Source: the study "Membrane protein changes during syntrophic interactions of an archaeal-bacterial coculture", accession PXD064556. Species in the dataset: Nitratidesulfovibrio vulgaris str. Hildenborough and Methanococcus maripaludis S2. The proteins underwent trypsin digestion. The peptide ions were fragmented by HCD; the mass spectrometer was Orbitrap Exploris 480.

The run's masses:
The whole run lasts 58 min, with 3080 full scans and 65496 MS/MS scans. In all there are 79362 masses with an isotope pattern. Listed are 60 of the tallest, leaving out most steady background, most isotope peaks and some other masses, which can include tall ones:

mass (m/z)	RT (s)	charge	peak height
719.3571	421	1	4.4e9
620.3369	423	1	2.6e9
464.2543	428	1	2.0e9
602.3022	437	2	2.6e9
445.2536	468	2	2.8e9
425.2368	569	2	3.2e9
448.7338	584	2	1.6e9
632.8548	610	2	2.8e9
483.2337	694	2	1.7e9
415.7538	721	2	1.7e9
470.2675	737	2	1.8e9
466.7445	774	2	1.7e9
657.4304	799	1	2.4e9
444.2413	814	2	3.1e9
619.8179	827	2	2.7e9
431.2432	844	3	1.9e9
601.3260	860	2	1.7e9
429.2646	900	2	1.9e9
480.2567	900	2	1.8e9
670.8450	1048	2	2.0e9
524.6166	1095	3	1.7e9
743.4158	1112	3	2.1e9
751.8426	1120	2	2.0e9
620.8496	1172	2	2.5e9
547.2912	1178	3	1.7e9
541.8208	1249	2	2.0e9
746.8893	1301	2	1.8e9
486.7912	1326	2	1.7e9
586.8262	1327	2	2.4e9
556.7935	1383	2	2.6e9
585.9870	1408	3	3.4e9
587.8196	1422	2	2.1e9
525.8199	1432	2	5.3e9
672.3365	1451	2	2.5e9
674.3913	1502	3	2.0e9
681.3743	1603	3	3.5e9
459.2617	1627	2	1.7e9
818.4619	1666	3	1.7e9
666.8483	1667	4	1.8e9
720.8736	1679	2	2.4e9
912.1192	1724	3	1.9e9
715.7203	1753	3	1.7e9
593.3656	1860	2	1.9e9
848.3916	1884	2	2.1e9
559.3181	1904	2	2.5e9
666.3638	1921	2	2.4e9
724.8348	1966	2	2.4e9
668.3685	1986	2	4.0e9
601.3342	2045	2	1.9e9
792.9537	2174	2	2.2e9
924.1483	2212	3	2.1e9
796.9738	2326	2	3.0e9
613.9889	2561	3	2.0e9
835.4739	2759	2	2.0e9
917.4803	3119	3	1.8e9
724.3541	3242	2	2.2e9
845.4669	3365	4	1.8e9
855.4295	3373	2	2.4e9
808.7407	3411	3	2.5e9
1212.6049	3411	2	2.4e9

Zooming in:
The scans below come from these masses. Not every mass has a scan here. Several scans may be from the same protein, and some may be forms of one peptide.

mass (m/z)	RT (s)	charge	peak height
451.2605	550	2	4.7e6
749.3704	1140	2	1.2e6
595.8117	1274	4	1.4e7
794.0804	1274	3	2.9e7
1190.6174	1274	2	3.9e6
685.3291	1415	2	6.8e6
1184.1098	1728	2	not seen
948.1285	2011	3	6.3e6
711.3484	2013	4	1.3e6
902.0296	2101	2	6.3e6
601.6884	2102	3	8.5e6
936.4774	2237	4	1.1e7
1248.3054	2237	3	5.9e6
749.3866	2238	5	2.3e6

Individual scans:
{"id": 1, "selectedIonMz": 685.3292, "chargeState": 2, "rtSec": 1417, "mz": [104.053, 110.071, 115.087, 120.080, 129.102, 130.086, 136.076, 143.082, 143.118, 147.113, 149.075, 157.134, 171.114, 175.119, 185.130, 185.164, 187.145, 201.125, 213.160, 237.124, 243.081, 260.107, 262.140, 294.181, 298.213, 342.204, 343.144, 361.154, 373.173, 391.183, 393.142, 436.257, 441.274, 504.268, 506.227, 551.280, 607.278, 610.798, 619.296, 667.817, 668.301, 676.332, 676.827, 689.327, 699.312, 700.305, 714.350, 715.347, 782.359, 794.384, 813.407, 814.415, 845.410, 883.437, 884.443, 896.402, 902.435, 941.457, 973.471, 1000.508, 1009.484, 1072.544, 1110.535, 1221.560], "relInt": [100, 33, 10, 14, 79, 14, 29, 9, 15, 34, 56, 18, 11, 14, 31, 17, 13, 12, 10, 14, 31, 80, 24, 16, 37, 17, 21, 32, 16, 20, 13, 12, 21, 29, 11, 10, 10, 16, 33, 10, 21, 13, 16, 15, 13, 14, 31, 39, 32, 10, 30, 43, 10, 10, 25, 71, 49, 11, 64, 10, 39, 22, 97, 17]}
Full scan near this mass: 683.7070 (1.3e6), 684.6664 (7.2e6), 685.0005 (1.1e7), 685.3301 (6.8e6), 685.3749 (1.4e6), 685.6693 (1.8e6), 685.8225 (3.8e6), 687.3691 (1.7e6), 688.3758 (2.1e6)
Best hit: MQTINYDIEDK, 0.90
From: Global nitrogen regulator NrpR (nrpR, Q6LZL7)
Fragment ions: 147.113 = y1, 262.140 = y2, 391.183 = y3, 504.268 = y4, 619.296 = y5, 782.359 = y6, 896.402 = y7, 1009.484 = y8, 1110.535 = y9, 260.107 = b2, 361.154 = b3, 129.102 = y1-H2O, 130.086 = y1-NH3, 373.173 = y3-H2O, 1221.560 = y10-NH3, 610.798 = y10-H2O^2, 243.081 = b2-NH3, 343.144 = b3-H2O, 393.142 = int. NYD, 506.227 = int. INYD, 104.053 = immonium M, 136.076 = immonium Y

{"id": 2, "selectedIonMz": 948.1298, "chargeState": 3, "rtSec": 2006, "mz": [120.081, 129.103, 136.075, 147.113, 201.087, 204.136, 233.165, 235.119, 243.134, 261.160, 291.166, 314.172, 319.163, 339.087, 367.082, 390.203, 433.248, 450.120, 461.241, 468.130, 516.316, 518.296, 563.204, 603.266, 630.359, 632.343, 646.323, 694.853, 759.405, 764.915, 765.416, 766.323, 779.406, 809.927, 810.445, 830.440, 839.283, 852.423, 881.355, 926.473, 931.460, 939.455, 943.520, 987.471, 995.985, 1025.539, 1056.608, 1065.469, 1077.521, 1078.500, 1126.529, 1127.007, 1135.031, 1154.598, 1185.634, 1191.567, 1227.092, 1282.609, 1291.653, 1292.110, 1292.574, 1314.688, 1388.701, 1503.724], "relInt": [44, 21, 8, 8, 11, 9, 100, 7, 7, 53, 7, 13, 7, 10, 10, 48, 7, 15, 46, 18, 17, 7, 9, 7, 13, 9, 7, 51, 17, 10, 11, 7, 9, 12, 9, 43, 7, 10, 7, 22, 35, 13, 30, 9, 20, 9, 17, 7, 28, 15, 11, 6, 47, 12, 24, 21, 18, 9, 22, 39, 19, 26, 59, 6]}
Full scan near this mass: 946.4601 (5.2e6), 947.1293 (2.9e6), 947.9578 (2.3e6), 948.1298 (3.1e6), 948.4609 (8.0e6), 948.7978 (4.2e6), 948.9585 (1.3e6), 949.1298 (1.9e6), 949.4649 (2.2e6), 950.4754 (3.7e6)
Best hit: FIEAIDYEGTSLDPHEVFFNKADGK, 0.99
From: Global nitrogen regulator NrpR (nrpR, Q6LZL7)
Fragment ions: 147.113 = y1, 204.136 = y2, 319.163 = y3, 518.296 = y5, 632.343 = y6, 779.406 = y7, 926.473 = y8, 1025.539 = y9, 1154.598 = y10, 1291.653 = y11, 646.323 = y11^2, 1388.701 = y12, 694.853 = y12^2, 1503.724 = y13, 931.460 = y17^2, 995.985 = y18^2, 1077.521 = y19^2, 1135.031 = y20^2, 1191.567 = y21^2, 261.160 = b2, 390.203 = b3, 461.241 = b4, 852.423 = b7, 1227.092 = b21^2, 129.103 = y1-H2O, 987.471 = y18-NH3^2, 1126.529 = y20-NH3^2, 1282.609 = y23-H2O^2, 233.165 = a2, 433.248 = a4, 201.087 = int. EA, 235.119 = int. PH, 243.134 = int. IE, 314.172 = int. IEA, 120.081 = immonium F, 136.075 = immonium Y

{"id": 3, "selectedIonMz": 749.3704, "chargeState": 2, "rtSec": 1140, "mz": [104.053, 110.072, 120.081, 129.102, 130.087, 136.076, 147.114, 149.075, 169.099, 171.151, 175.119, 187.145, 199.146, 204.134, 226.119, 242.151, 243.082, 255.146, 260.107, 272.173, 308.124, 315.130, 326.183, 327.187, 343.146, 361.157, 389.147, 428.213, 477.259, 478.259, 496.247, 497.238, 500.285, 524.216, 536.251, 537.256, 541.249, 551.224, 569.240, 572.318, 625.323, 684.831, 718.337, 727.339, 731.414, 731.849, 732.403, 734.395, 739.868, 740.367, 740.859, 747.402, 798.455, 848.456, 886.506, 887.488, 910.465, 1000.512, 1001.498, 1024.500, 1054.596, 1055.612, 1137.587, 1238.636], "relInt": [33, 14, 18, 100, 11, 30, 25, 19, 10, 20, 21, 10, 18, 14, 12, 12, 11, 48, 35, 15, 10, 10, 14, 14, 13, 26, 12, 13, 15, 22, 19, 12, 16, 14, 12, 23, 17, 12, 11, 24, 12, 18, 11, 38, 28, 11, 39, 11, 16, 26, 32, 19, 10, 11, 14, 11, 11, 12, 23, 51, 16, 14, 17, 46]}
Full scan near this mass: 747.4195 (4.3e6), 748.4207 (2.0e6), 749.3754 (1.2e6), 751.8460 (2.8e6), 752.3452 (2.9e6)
Against scan 1, this peptide measures about 128.08 Da heavier. Shared peaks include that scan's b2, b3 and y1. Moved by the same mass: scan 1's y7 to 1024.500 (y8 here), y8 to 1137.587 (y9 here), y9 to 1238.636 (y10 here).
Best hit: MQTINYDIEDKK, 0.99
From: Global nitrogen regulator NrpR (nrpR, Q6LZL7)
Fragment ions: 147.114 = y1, 747.402 = y6, 910.465 = y7, 1024.500 = y8, 1137.587 = y9, 1238.636 = y10, 260.107 = b2, 361.157 = b3, 129.102 = y1-H2O, 130.087 = y1-NH3, 243.082 = b2-NH3, 343.146 = b3-H2O, 740.367 = parent-H2O^2, 740.859 = parent-NH3^2, 104.053 = immonium M, 136.076 = immonium Y

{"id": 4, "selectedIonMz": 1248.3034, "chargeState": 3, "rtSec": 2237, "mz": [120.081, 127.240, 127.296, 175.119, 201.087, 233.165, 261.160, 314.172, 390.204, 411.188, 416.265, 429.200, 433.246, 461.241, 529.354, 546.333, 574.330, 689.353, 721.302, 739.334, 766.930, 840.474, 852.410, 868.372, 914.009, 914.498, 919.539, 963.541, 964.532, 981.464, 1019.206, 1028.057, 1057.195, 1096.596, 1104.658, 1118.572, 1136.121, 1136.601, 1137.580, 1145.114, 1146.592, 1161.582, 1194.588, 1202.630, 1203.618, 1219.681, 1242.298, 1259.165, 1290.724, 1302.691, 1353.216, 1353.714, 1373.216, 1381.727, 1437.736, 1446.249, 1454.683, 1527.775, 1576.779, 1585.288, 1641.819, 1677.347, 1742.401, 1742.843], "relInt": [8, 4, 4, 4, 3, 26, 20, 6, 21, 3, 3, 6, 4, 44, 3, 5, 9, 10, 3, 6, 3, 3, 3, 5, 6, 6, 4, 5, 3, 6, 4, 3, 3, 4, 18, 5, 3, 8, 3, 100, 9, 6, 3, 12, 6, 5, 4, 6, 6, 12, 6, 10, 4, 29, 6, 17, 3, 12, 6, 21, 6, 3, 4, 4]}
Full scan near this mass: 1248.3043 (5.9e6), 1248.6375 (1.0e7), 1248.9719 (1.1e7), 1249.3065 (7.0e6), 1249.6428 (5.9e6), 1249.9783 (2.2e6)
Compared with scan 2, the neutral mass is about 900.52 Da heavier. Shared peaks include that scan's b2, b3, b4 and b7. Shifted by that mass, divided by the ion's charge: scan 2's y2 to 1104.658 (y10 here), y3 to 1219.681 (y11 here), y11^2 to 1096.596 (y19^2 here), y12^2 to 1145.114 (y20^2 here), y17^2 to 1381.727 (y25^2 here).
Best hit: FIEAIDYEGTSLDPHEVFFNKADGKNYILAGIR, 0.99
From: Global nitrogen regulator NrpR (nrpR, Q6LZL7)
Fragment ions: 175.119 = y1, 416.265 = y4, 529.354 = y5, 919.539 = y8, 1104.658 = y10, 1219.681 = y11, 1290.724 = y12, 766.930 = y14^2, 840.474 = y15^2, 914.009 = y16^2, 963.541 = y17^2, 1028.057 = y18^2, 1096.596 = y19^2, 1145.114 = y20^2, 1202.630 = y21^2, 1259.165 = y22^2, 1302.691 = y23^2, 1353.216 = y24^2, 1381.727 = y25^2, 1446.249 = y26^2, 1527.775 = y27^2, 1585.288 = y28^2, 1641.819 = y29^2, 1677.347 = y30^2, 1118.572 = y30^3, 1161.582 = y31^3, 261.160 = b2, 390.204 = b3, 461.241 = b4, 574.330 = b5, 689.353 = b6, 852.410 = b7, 981.464 = b8, 1454.683 = b13, 1136.121 = y20-H2O^2, 1136.601 = y20-NH3^2, 1373.216 = y25-NH3^2, 1437.736 = y26-NH3^2, 1576.779 = y28-NH3^2, 233.165 = a2, 433.246 = a4, 546.333 = a5, 1242.298 = parent-H2O^3, 201.087 = int. EA, 314.172 = int. IEA, 429.200 = int. EAID, 120.081 = immonium F, 1353.714 = y24^2+i

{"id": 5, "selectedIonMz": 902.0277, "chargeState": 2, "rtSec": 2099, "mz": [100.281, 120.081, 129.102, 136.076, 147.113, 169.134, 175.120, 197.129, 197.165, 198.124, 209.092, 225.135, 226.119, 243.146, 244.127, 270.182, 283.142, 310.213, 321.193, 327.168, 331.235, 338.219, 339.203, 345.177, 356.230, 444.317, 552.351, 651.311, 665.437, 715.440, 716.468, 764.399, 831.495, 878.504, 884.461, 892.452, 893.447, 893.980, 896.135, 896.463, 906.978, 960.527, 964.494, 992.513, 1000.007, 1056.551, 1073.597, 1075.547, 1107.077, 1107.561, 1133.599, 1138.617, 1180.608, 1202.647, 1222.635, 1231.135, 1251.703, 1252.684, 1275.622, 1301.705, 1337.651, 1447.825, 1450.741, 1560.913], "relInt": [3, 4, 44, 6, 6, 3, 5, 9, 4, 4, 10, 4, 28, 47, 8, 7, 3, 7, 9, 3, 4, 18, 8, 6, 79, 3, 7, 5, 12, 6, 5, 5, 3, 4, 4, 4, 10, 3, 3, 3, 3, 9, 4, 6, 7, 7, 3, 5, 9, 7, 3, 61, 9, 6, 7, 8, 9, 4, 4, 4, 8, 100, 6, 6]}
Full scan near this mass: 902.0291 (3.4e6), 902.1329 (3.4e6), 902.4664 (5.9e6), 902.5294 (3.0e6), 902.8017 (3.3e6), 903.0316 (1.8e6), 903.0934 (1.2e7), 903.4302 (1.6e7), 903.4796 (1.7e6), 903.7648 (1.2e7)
Best hit: NKIPVIPYYGGILEVK, 0.99
From: Global nitrogen regulator NrpR (nrpR, Q6LZL7)
Fragment ions: 147.113 = y1, 715.440 = y7, 878.504 = y8, 1138.617 = y10, 1251.703 = y11, 1447.825 = y13, 1560.913 = y14, 243.146 = b2, 356.230 = b3, 552.351 = b5, 665.437 = b6, 129.102 = y1-H2O, 225.135 = b2-H2O, 226.119 = b2-NH3, 338.219 = b3-H2O, 339.203 = b3-NH3, 169.134 = int. PV-CO, 197.129 = int. PV, 310.213 = int. IPV, 136.076 = immonium Y
Probably co-isolated: DKTFTIADYAKLDFDEDSGKIALK (3+), giving 331.235 = y3, 345.177 = b3, 444.317 = y4, 716.468 = y7, 831.495 = y8, 1222.635 = y11, 1450.741 = y13

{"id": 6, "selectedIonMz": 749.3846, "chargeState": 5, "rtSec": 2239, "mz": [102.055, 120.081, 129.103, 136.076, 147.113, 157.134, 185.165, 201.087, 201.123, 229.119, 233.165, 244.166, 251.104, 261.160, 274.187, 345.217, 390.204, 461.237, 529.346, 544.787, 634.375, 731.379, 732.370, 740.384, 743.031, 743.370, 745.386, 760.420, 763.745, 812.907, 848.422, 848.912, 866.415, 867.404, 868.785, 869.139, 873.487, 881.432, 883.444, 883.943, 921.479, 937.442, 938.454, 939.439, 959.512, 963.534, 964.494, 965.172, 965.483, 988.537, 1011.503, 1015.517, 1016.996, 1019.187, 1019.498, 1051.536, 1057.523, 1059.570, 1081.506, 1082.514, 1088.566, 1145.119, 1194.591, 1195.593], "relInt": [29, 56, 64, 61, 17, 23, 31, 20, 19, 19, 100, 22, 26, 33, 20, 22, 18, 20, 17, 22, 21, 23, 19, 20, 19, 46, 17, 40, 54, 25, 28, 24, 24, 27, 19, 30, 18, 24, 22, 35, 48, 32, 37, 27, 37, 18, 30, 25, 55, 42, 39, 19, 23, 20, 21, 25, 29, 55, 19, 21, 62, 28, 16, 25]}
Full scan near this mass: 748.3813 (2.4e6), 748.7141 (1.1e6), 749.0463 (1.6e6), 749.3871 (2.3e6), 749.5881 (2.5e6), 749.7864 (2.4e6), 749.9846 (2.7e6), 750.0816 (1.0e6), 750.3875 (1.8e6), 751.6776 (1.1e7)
Same neutral mass as scan 4, in a different charge state and at about the same time. The peaks in common include that scan's b2, b3, b4, y5, y17^2 and y20^2.
Best hit: FIEAIDYEGTSLDPHEVFFNKADGKNYILAGIR, 0.90
From: Global nitrogen regulator NrpR (nrpR, Q6LZL7)
Fragment ions: 529.346 = y5, 963.534 = y17^2, 731.379 = y19^3, 1145.119 = y20^2, 763.745 = y20^3, 868.785 = y23^3, 921.479 = y25^3, 964.494 = y26^3, 261.160 = b2, 390.204 = b3, 461.237 = b4, 233.165 = a2, 102.055 = immonium E, 120.081 = immonium F, 136.076 = immonium Y

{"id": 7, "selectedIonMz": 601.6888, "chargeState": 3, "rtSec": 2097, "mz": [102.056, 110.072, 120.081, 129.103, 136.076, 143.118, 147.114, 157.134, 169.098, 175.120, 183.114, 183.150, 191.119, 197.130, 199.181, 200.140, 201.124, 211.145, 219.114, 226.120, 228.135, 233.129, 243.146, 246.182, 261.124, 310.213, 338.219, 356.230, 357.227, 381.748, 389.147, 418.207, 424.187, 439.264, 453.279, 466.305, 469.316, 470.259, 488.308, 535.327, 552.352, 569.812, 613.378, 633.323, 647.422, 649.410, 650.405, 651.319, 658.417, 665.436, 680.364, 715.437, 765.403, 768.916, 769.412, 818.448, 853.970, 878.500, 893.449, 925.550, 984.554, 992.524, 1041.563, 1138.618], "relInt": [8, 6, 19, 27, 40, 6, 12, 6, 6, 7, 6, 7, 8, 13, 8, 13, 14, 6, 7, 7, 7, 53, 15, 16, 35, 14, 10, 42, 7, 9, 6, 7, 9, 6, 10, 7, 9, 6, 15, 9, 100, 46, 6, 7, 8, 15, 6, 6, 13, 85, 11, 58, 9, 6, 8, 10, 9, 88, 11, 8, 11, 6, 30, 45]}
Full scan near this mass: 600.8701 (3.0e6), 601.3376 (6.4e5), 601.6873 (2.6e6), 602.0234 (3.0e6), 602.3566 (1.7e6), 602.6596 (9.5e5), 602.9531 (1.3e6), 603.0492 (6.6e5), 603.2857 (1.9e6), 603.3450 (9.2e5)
Same neutral mass as scan 5, at another charge and at about the same time. The peaks in common include scan 5's b2, b3, b5, b6, y1, y7, y8 and y10.
Best hit: NKIPVIPYYGGILEVK, 0.99
From: Global nitrogen regulator NrpR (nrpR, Q6LZL7)
Fragment ions: 147.114 = y1, 246.182 = y2, 488.308 = y4, 658.417 = y6, 715.437 = y7, 878.500 = y8, 1041.563 = y9, 1138.618 = y10, 569.812 = y10^2, 243.146 = b2, 356.230 = b3, 453.279 = b4, 552.352 = b5, 665.436 = b6, 381.748 = b7^2, 925.550 = b8, 129.103 = y1-H2O, 226.120 = b2-NH3, 338.219 = b3-H2O, 535.327 = b5-NH3, 647.422 = b6-H2O, 183.150 = int. IP-CO, 197.130 = int. PV, 211.145 = int. IP, 228.135 = int. GGI, 233.129 = int. PY-CO, 261.124 = int. PY, 310.213 = int. IPV, 424.187 = int. PYY, 651.319 = int. PYYGGI, 102.056 = immonium E, 136.076 = immonium Y

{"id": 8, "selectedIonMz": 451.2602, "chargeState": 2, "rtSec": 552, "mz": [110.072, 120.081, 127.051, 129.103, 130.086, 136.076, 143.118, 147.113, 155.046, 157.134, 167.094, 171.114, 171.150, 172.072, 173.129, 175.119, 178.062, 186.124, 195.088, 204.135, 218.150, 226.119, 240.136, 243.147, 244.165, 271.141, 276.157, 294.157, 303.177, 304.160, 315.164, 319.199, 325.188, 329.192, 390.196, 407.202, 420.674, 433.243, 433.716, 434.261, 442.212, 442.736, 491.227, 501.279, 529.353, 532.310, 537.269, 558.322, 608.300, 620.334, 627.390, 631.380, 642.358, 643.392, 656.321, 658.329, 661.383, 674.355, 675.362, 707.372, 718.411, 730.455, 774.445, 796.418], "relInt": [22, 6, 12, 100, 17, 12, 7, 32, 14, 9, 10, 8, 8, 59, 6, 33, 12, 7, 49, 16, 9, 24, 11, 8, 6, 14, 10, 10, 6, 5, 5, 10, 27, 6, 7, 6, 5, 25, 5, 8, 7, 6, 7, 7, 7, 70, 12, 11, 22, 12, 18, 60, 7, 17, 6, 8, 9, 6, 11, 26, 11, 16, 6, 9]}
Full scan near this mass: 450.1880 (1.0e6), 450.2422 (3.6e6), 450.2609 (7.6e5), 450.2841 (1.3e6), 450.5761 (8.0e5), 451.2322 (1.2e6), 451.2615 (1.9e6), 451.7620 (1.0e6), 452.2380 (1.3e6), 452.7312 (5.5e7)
Best hit: GNVVVNTAK, 0.99
From: Global nitrogen regulator NrpR (nrpR, Q6LZL7)
Fragment ions: 147.113 = y1, 218.150 = y2, 319.199 = y3, 433.243 = y4, 532.310 = y5, 631.380 = y6, 730.455 = y7, 172.072 = b2, 271.141 = b3, 129.103 = y1-H2O, 130.086 = y1-NH3, 155.046 = b2-NH3, 243.147 = a3

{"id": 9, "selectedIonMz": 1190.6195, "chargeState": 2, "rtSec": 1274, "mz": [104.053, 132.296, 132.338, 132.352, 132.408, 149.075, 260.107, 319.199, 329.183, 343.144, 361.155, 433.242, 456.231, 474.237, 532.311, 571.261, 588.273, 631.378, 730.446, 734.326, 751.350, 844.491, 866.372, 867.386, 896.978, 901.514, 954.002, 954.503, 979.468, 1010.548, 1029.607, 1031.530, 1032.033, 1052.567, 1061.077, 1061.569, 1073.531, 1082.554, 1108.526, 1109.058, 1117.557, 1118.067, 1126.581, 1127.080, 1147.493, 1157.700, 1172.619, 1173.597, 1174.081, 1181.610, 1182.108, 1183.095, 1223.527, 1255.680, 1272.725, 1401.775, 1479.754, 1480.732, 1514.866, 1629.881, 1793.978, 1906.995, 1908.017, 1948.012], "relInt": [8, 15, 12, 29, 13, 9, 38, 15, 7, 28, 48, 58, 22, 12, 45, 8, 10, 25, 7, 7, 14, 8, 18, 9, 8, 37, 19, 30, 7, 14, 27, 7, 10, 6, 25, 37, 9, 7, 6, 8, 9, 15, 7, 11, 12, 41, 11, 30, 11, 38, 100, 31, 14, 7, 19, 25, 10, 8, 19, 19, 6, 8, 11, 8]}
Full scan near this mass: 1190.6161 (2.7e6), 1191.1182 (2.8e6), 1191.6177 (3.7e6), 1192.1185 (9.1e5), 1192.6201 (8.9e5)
Relative to scan 3, this peptide measures about 882.50 Da heavier. Recurring here: that scan's b2 and b3. Moved by the same mass: scan 3's y1 to 1029.607 (y10 here), y6 to 1629.881 (y15 here), y8 to 1906.995 (y17 here).
Best hit: MQTINYDIEDKKGNVVVNTAK, 0.99
From: Global nitrogen regulator NrpR (nrpR, Q6LZL7)
Fragment ions: 319.199 = y3, 433.242 = y4, 532.311 = y5, 631.378 = y6, 730.446 = y7, 844.491 = y8, 901.514 = y9, 1029.607 = y10, 1157.700 = y11, 1272.725 = y12, 1401.775 = y13, 1514.866 = y14, 1629.881 = y15, 896.978 = y16^2, 1906.995 = y17, 954.002 = y17^2, 1010.548 = y18^2, 1061.077 = y19^2, 260.107 = b2, 361.155 = b3, 474.237 = b4, 588.273 = b5, 751.350 = b6, 866.372 = b7, 979.468 = b8, 1223.527 = b10, 1948.012 = b17, 1031.530 = b18^2, 1117.557 = b20^2, 1052.567 = y19-NH3^2, 343.144 = b3-H2O, 456.231 = b4-H2O, 571.261 = b5-NH3, 734.326 = b6-NH3, 1073.531 = b19-NH3^2, 1109.058 = b20-NH3^2, 1181.610 = parent-H2O^2, 1182.108 = parent-NH3^2, 329.183 = int. TIN, 104.053 = immonium M, 954.503 = y17^2+i, 1032.033 = b18^2+i, 1118.067 = b20^2+i

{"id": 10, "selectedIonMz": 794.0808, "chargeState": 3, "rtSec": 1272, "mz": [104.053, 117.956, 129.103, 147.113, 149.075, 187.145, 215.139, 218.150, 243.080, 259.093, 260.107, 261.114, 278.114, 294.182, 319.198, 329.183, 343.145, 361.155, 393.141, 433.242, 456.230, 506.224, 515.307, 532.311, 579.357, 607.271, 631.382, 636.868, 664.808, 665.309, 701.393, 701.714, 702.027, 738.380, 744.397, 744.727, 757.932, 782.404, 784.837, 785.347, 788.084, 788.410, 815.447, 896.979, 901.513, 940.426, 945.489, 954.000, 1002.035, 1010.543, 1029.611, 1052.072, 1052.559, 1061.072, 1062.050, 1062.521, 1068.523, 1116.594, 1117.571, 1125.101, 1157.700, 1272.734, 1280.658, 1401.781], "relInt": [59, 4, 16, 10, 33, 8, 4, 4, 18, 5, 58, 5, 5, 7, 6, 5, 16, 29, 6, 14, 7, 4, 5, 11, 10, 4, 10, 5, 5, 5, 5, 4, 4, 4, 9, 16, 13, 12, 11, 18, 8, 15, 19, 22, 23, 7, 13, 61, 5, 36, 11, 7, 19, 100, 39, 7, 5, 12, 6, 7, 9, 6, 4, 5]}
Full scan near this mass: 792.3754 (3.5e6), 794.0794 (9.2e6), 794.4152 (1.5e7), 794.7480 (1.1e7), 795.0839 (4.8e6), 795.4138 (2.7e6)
Same neutral mass as scan 9, in a different charge state and at about the same time. Recurring here: scan 9's y10, y11, y12, y13, y16^2, y17^2, y18^2 and y19^2.
Best hit: MQTINYDIEDKKGNVVVNTAK, 0.99
From: Global nitrogen regulator NrpR (nrpR, Q6LZL7)
Fragment ions: 147.113 = y1, 218.150 = y2, 319.198 = y3, 433.242 = y4, 532.311 = y5, 631.382 = y6, 901.513 = y9, 1029.611 = y10, 515.307 = y10^2, 1157.700 = y11, 579.357 = y11^2, 1272.734 = y12, 636.868 = y12^2, 1401.781 = y13, 701.393 = y13^2, 757.932 = y14^2, 815.447 = y15^2, 896.979 = y16^2, 954.000 = y17^2, 1010.543 = y18^2, 1061.072 = y19^2, 1125.101 = y20^2, 260.107 = b2, 361.155 = b3, 1117.571 = b20^2, 129.103 = y1-H2O, 945.489 = y17-NH3^2, 1002.035 = y18-NH3^2, 1052.072 = y19-H2O^2, 1052.559 = y19-NH3^2, 1116.594 = y20-NH3^2, 243.080 = b2-NH3, 343.145 = b3-H2O, 456.230 = b4-H2O, 788.084 = parent-H2O^3, 788.410 = parent-NH3^3, 187.145 = int. TI-CO, 215.139 = int. TI, 278.114 = int. NY, 329.183 = int. TIN, 393.141 = int. NYD, 506.224 = int. INYD, 104.053 = immonium M

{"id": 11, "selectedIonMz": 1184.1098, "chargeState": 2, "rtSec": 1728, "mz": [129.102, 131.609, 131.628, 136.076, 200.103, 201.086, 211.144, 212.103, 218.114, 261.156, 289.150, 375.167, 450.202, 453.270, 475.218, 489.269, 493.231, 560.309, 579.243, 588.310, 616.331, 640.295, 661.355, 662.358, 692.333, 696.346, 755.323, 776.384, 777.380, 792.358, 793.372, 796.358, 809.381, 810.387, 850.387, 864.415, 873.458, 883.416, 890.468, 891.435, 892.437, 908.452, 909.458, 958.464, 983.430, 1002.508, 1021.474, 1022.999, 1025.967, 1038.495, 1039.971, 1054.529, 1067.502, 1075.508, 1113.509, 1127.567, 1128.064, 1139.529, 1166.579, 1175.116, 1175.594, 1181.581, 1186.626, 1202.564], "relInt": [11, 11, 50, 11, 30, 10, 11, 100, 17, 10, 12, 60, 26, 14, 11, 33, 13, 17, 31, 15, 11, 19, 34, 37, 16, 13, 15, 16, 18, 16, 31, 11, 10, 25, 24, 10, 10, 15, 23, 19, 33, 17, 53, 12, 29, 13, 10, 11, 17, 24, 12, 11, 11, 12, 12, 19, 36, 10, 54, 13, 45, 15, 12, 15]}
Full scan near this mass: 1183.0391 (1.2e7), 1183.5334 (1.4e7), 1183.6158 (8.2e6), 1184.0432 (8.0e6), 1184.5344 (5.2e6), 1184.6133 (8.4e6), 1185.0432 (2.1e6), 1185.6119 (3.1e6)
Best hit: IPIEYKEEAINALKDSYENK, 0.99
From: Global nitrogen regulator NrpR (nrpR, Q6LZL7)
Fragment ions: 261.156 = y2, 640.295 = y5, 755.323 = y6, 883.416 = y7, 1181.581 = y10, 1127.567 = y19^2, 211.144 = b2, 453.270 = b4, 616.331 = b5, 1002.508 = b8, 1186.626 = b10, 129.102 = y1-H2O, 1175.594 = parent-NH3^2, 136.076 = immonium Y, 1128.064 = y19^2+i

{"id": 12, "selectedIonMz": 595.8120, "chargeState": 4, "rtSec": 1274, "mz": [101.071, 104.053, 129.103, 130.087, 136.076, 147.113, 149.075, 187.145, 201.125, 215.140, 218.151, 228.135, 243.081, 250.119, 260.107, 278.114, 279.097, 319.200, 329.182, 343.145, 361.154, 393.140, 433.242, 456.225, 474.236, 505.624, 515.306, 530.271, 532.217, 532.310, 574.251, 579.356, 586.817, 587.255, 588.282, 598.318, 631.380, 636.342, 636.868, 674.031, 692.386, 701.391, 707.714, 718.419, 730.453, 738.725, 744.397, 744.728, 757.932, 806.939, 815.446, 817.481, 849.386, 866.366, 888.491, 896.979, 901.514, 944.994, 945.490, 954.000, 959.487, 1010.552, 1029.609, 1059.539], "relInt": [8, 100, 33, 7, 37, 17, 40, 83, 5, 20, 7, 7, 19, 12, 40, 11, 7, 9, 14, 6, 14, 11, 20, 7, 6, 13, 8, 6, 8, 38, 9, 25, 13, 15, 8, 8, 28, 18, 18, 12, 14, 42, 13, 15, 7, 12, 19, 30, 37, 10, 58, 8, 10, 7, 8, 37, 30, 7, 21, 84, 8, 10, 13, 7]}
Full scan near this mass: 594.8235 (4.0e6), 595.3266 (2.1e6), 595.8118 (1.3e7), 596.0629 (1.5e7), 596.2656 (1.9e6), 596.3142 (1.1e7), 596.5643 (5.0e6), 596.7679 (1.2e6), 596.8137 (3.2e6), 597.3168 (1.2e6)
Same neutral mass as scan 10, in a different charge state and at about the same time. Shared peaks include scan 10's y11^2, y12^2, y13^2, y14^2, y15^2, y16^2, y17^2 and y18^2.
Best hit: MQTINYDIEDKKGNVVVNTAK, 0.99
From: Global nitrogen regulator NrpR (nrpR, Q6LZL7)
Fragment ions: 147.113 = y1, 218.151 = y2, 319.200 = y3, 433.242 = y4, 532.310 = y5, 631.380 = y6, 730.453 = y7, 901.514 = y9, 1029.609 = y10, 515.306 = y10^2, 579.356 = y11^2, 636.868 = y12^2, 701.391 = y13^2, 757.932 = y14^2, 505.624 = y14^3, 815.446 = y15^2, 896.979 = y16^2, 598.318 = y16^3, 954.000 = y17^2, 636.342 = y17^3, 1010.552 = y18^2, 674.031 = y18^3, 707.714 = y19^3, 260.107 = b2, 361.154 = b3, 474.236 = b4, 588.282 = b5, 866.366 = b7, 129.103 = y1-H2O, 130.087 = y1-NH3, 201.125 = y2-NH3, 692.386 = y13-H2O^2, 806.939 = y15-NH3^2, 944.994 = y17-H2O^2, 945.490 = y17-NH3^2, 243.081 = b2-NH3, 343.145 = b3-H2O, 456.225 = b4-H2O, 187.145 = int. TI-CO, 215.140 = int. TI, 228.135 = int. IN, 250.119 = int. NY-CO, 278.114 = int. NY, 279.097 = int. YD, 329.182 = int. TIN, 393.140 = int. NYD, 101.071 = immonium Q, 104.053 = immonium M, 136.076 = immonium Y

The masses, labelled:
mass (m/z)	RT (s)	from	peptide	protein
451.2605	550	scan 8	GNVVVNTAK	nrpR
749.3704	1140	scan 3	MQTINYDIEDKK	nrpR
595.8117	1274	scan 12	MQTINYDIEDKKGNVVVNTAK	nrpR
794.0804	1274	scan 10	MQTINYDIEDKKGNVVVNTAK	nrpR
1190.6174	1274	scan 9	MQTINYDIEDKKGNVVVNTAK	nrpR
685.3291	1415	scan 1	MQTINYDIEDK	nrpR
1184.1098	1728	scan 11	IPIEYKEEAINALKDSYENK	nrpR
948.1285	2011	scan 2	FIEAIDYEGTSLDPHEVFFNKADGK	nrpR
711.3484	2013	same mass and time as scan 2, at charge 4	FIEAIDYEGTSLDPHEVFFNKADGK	nrpR
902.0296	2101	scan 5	NKIPVIPYYGGILEVK	nrpR
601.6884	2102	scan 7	NKIPVIPYYGGILEVK	nrpR
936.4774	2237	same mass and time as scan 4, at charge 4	FIEAIDYEGTSLDPHEVFFNKADGKNYILAGIR	nrpR
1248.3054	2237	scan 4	FIEAIDYEGTSLDPHEVFFNKADGKNYILAGIR	nrpR
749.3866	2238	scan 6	FIEAIDYEGTSLDPHEVFFNKADGKNYILAGIR	nrpR

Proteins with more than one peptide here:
- Scans 1, 2, 3, 4, 5, 6, 7, 8, 9, 10, 11 and 12: 8 peptides of Global nitrogen regulator NrpR (nrpR, Q6LZL7). These scans cover residues 327-367, 400-415 and 421-453 of its 536 residues.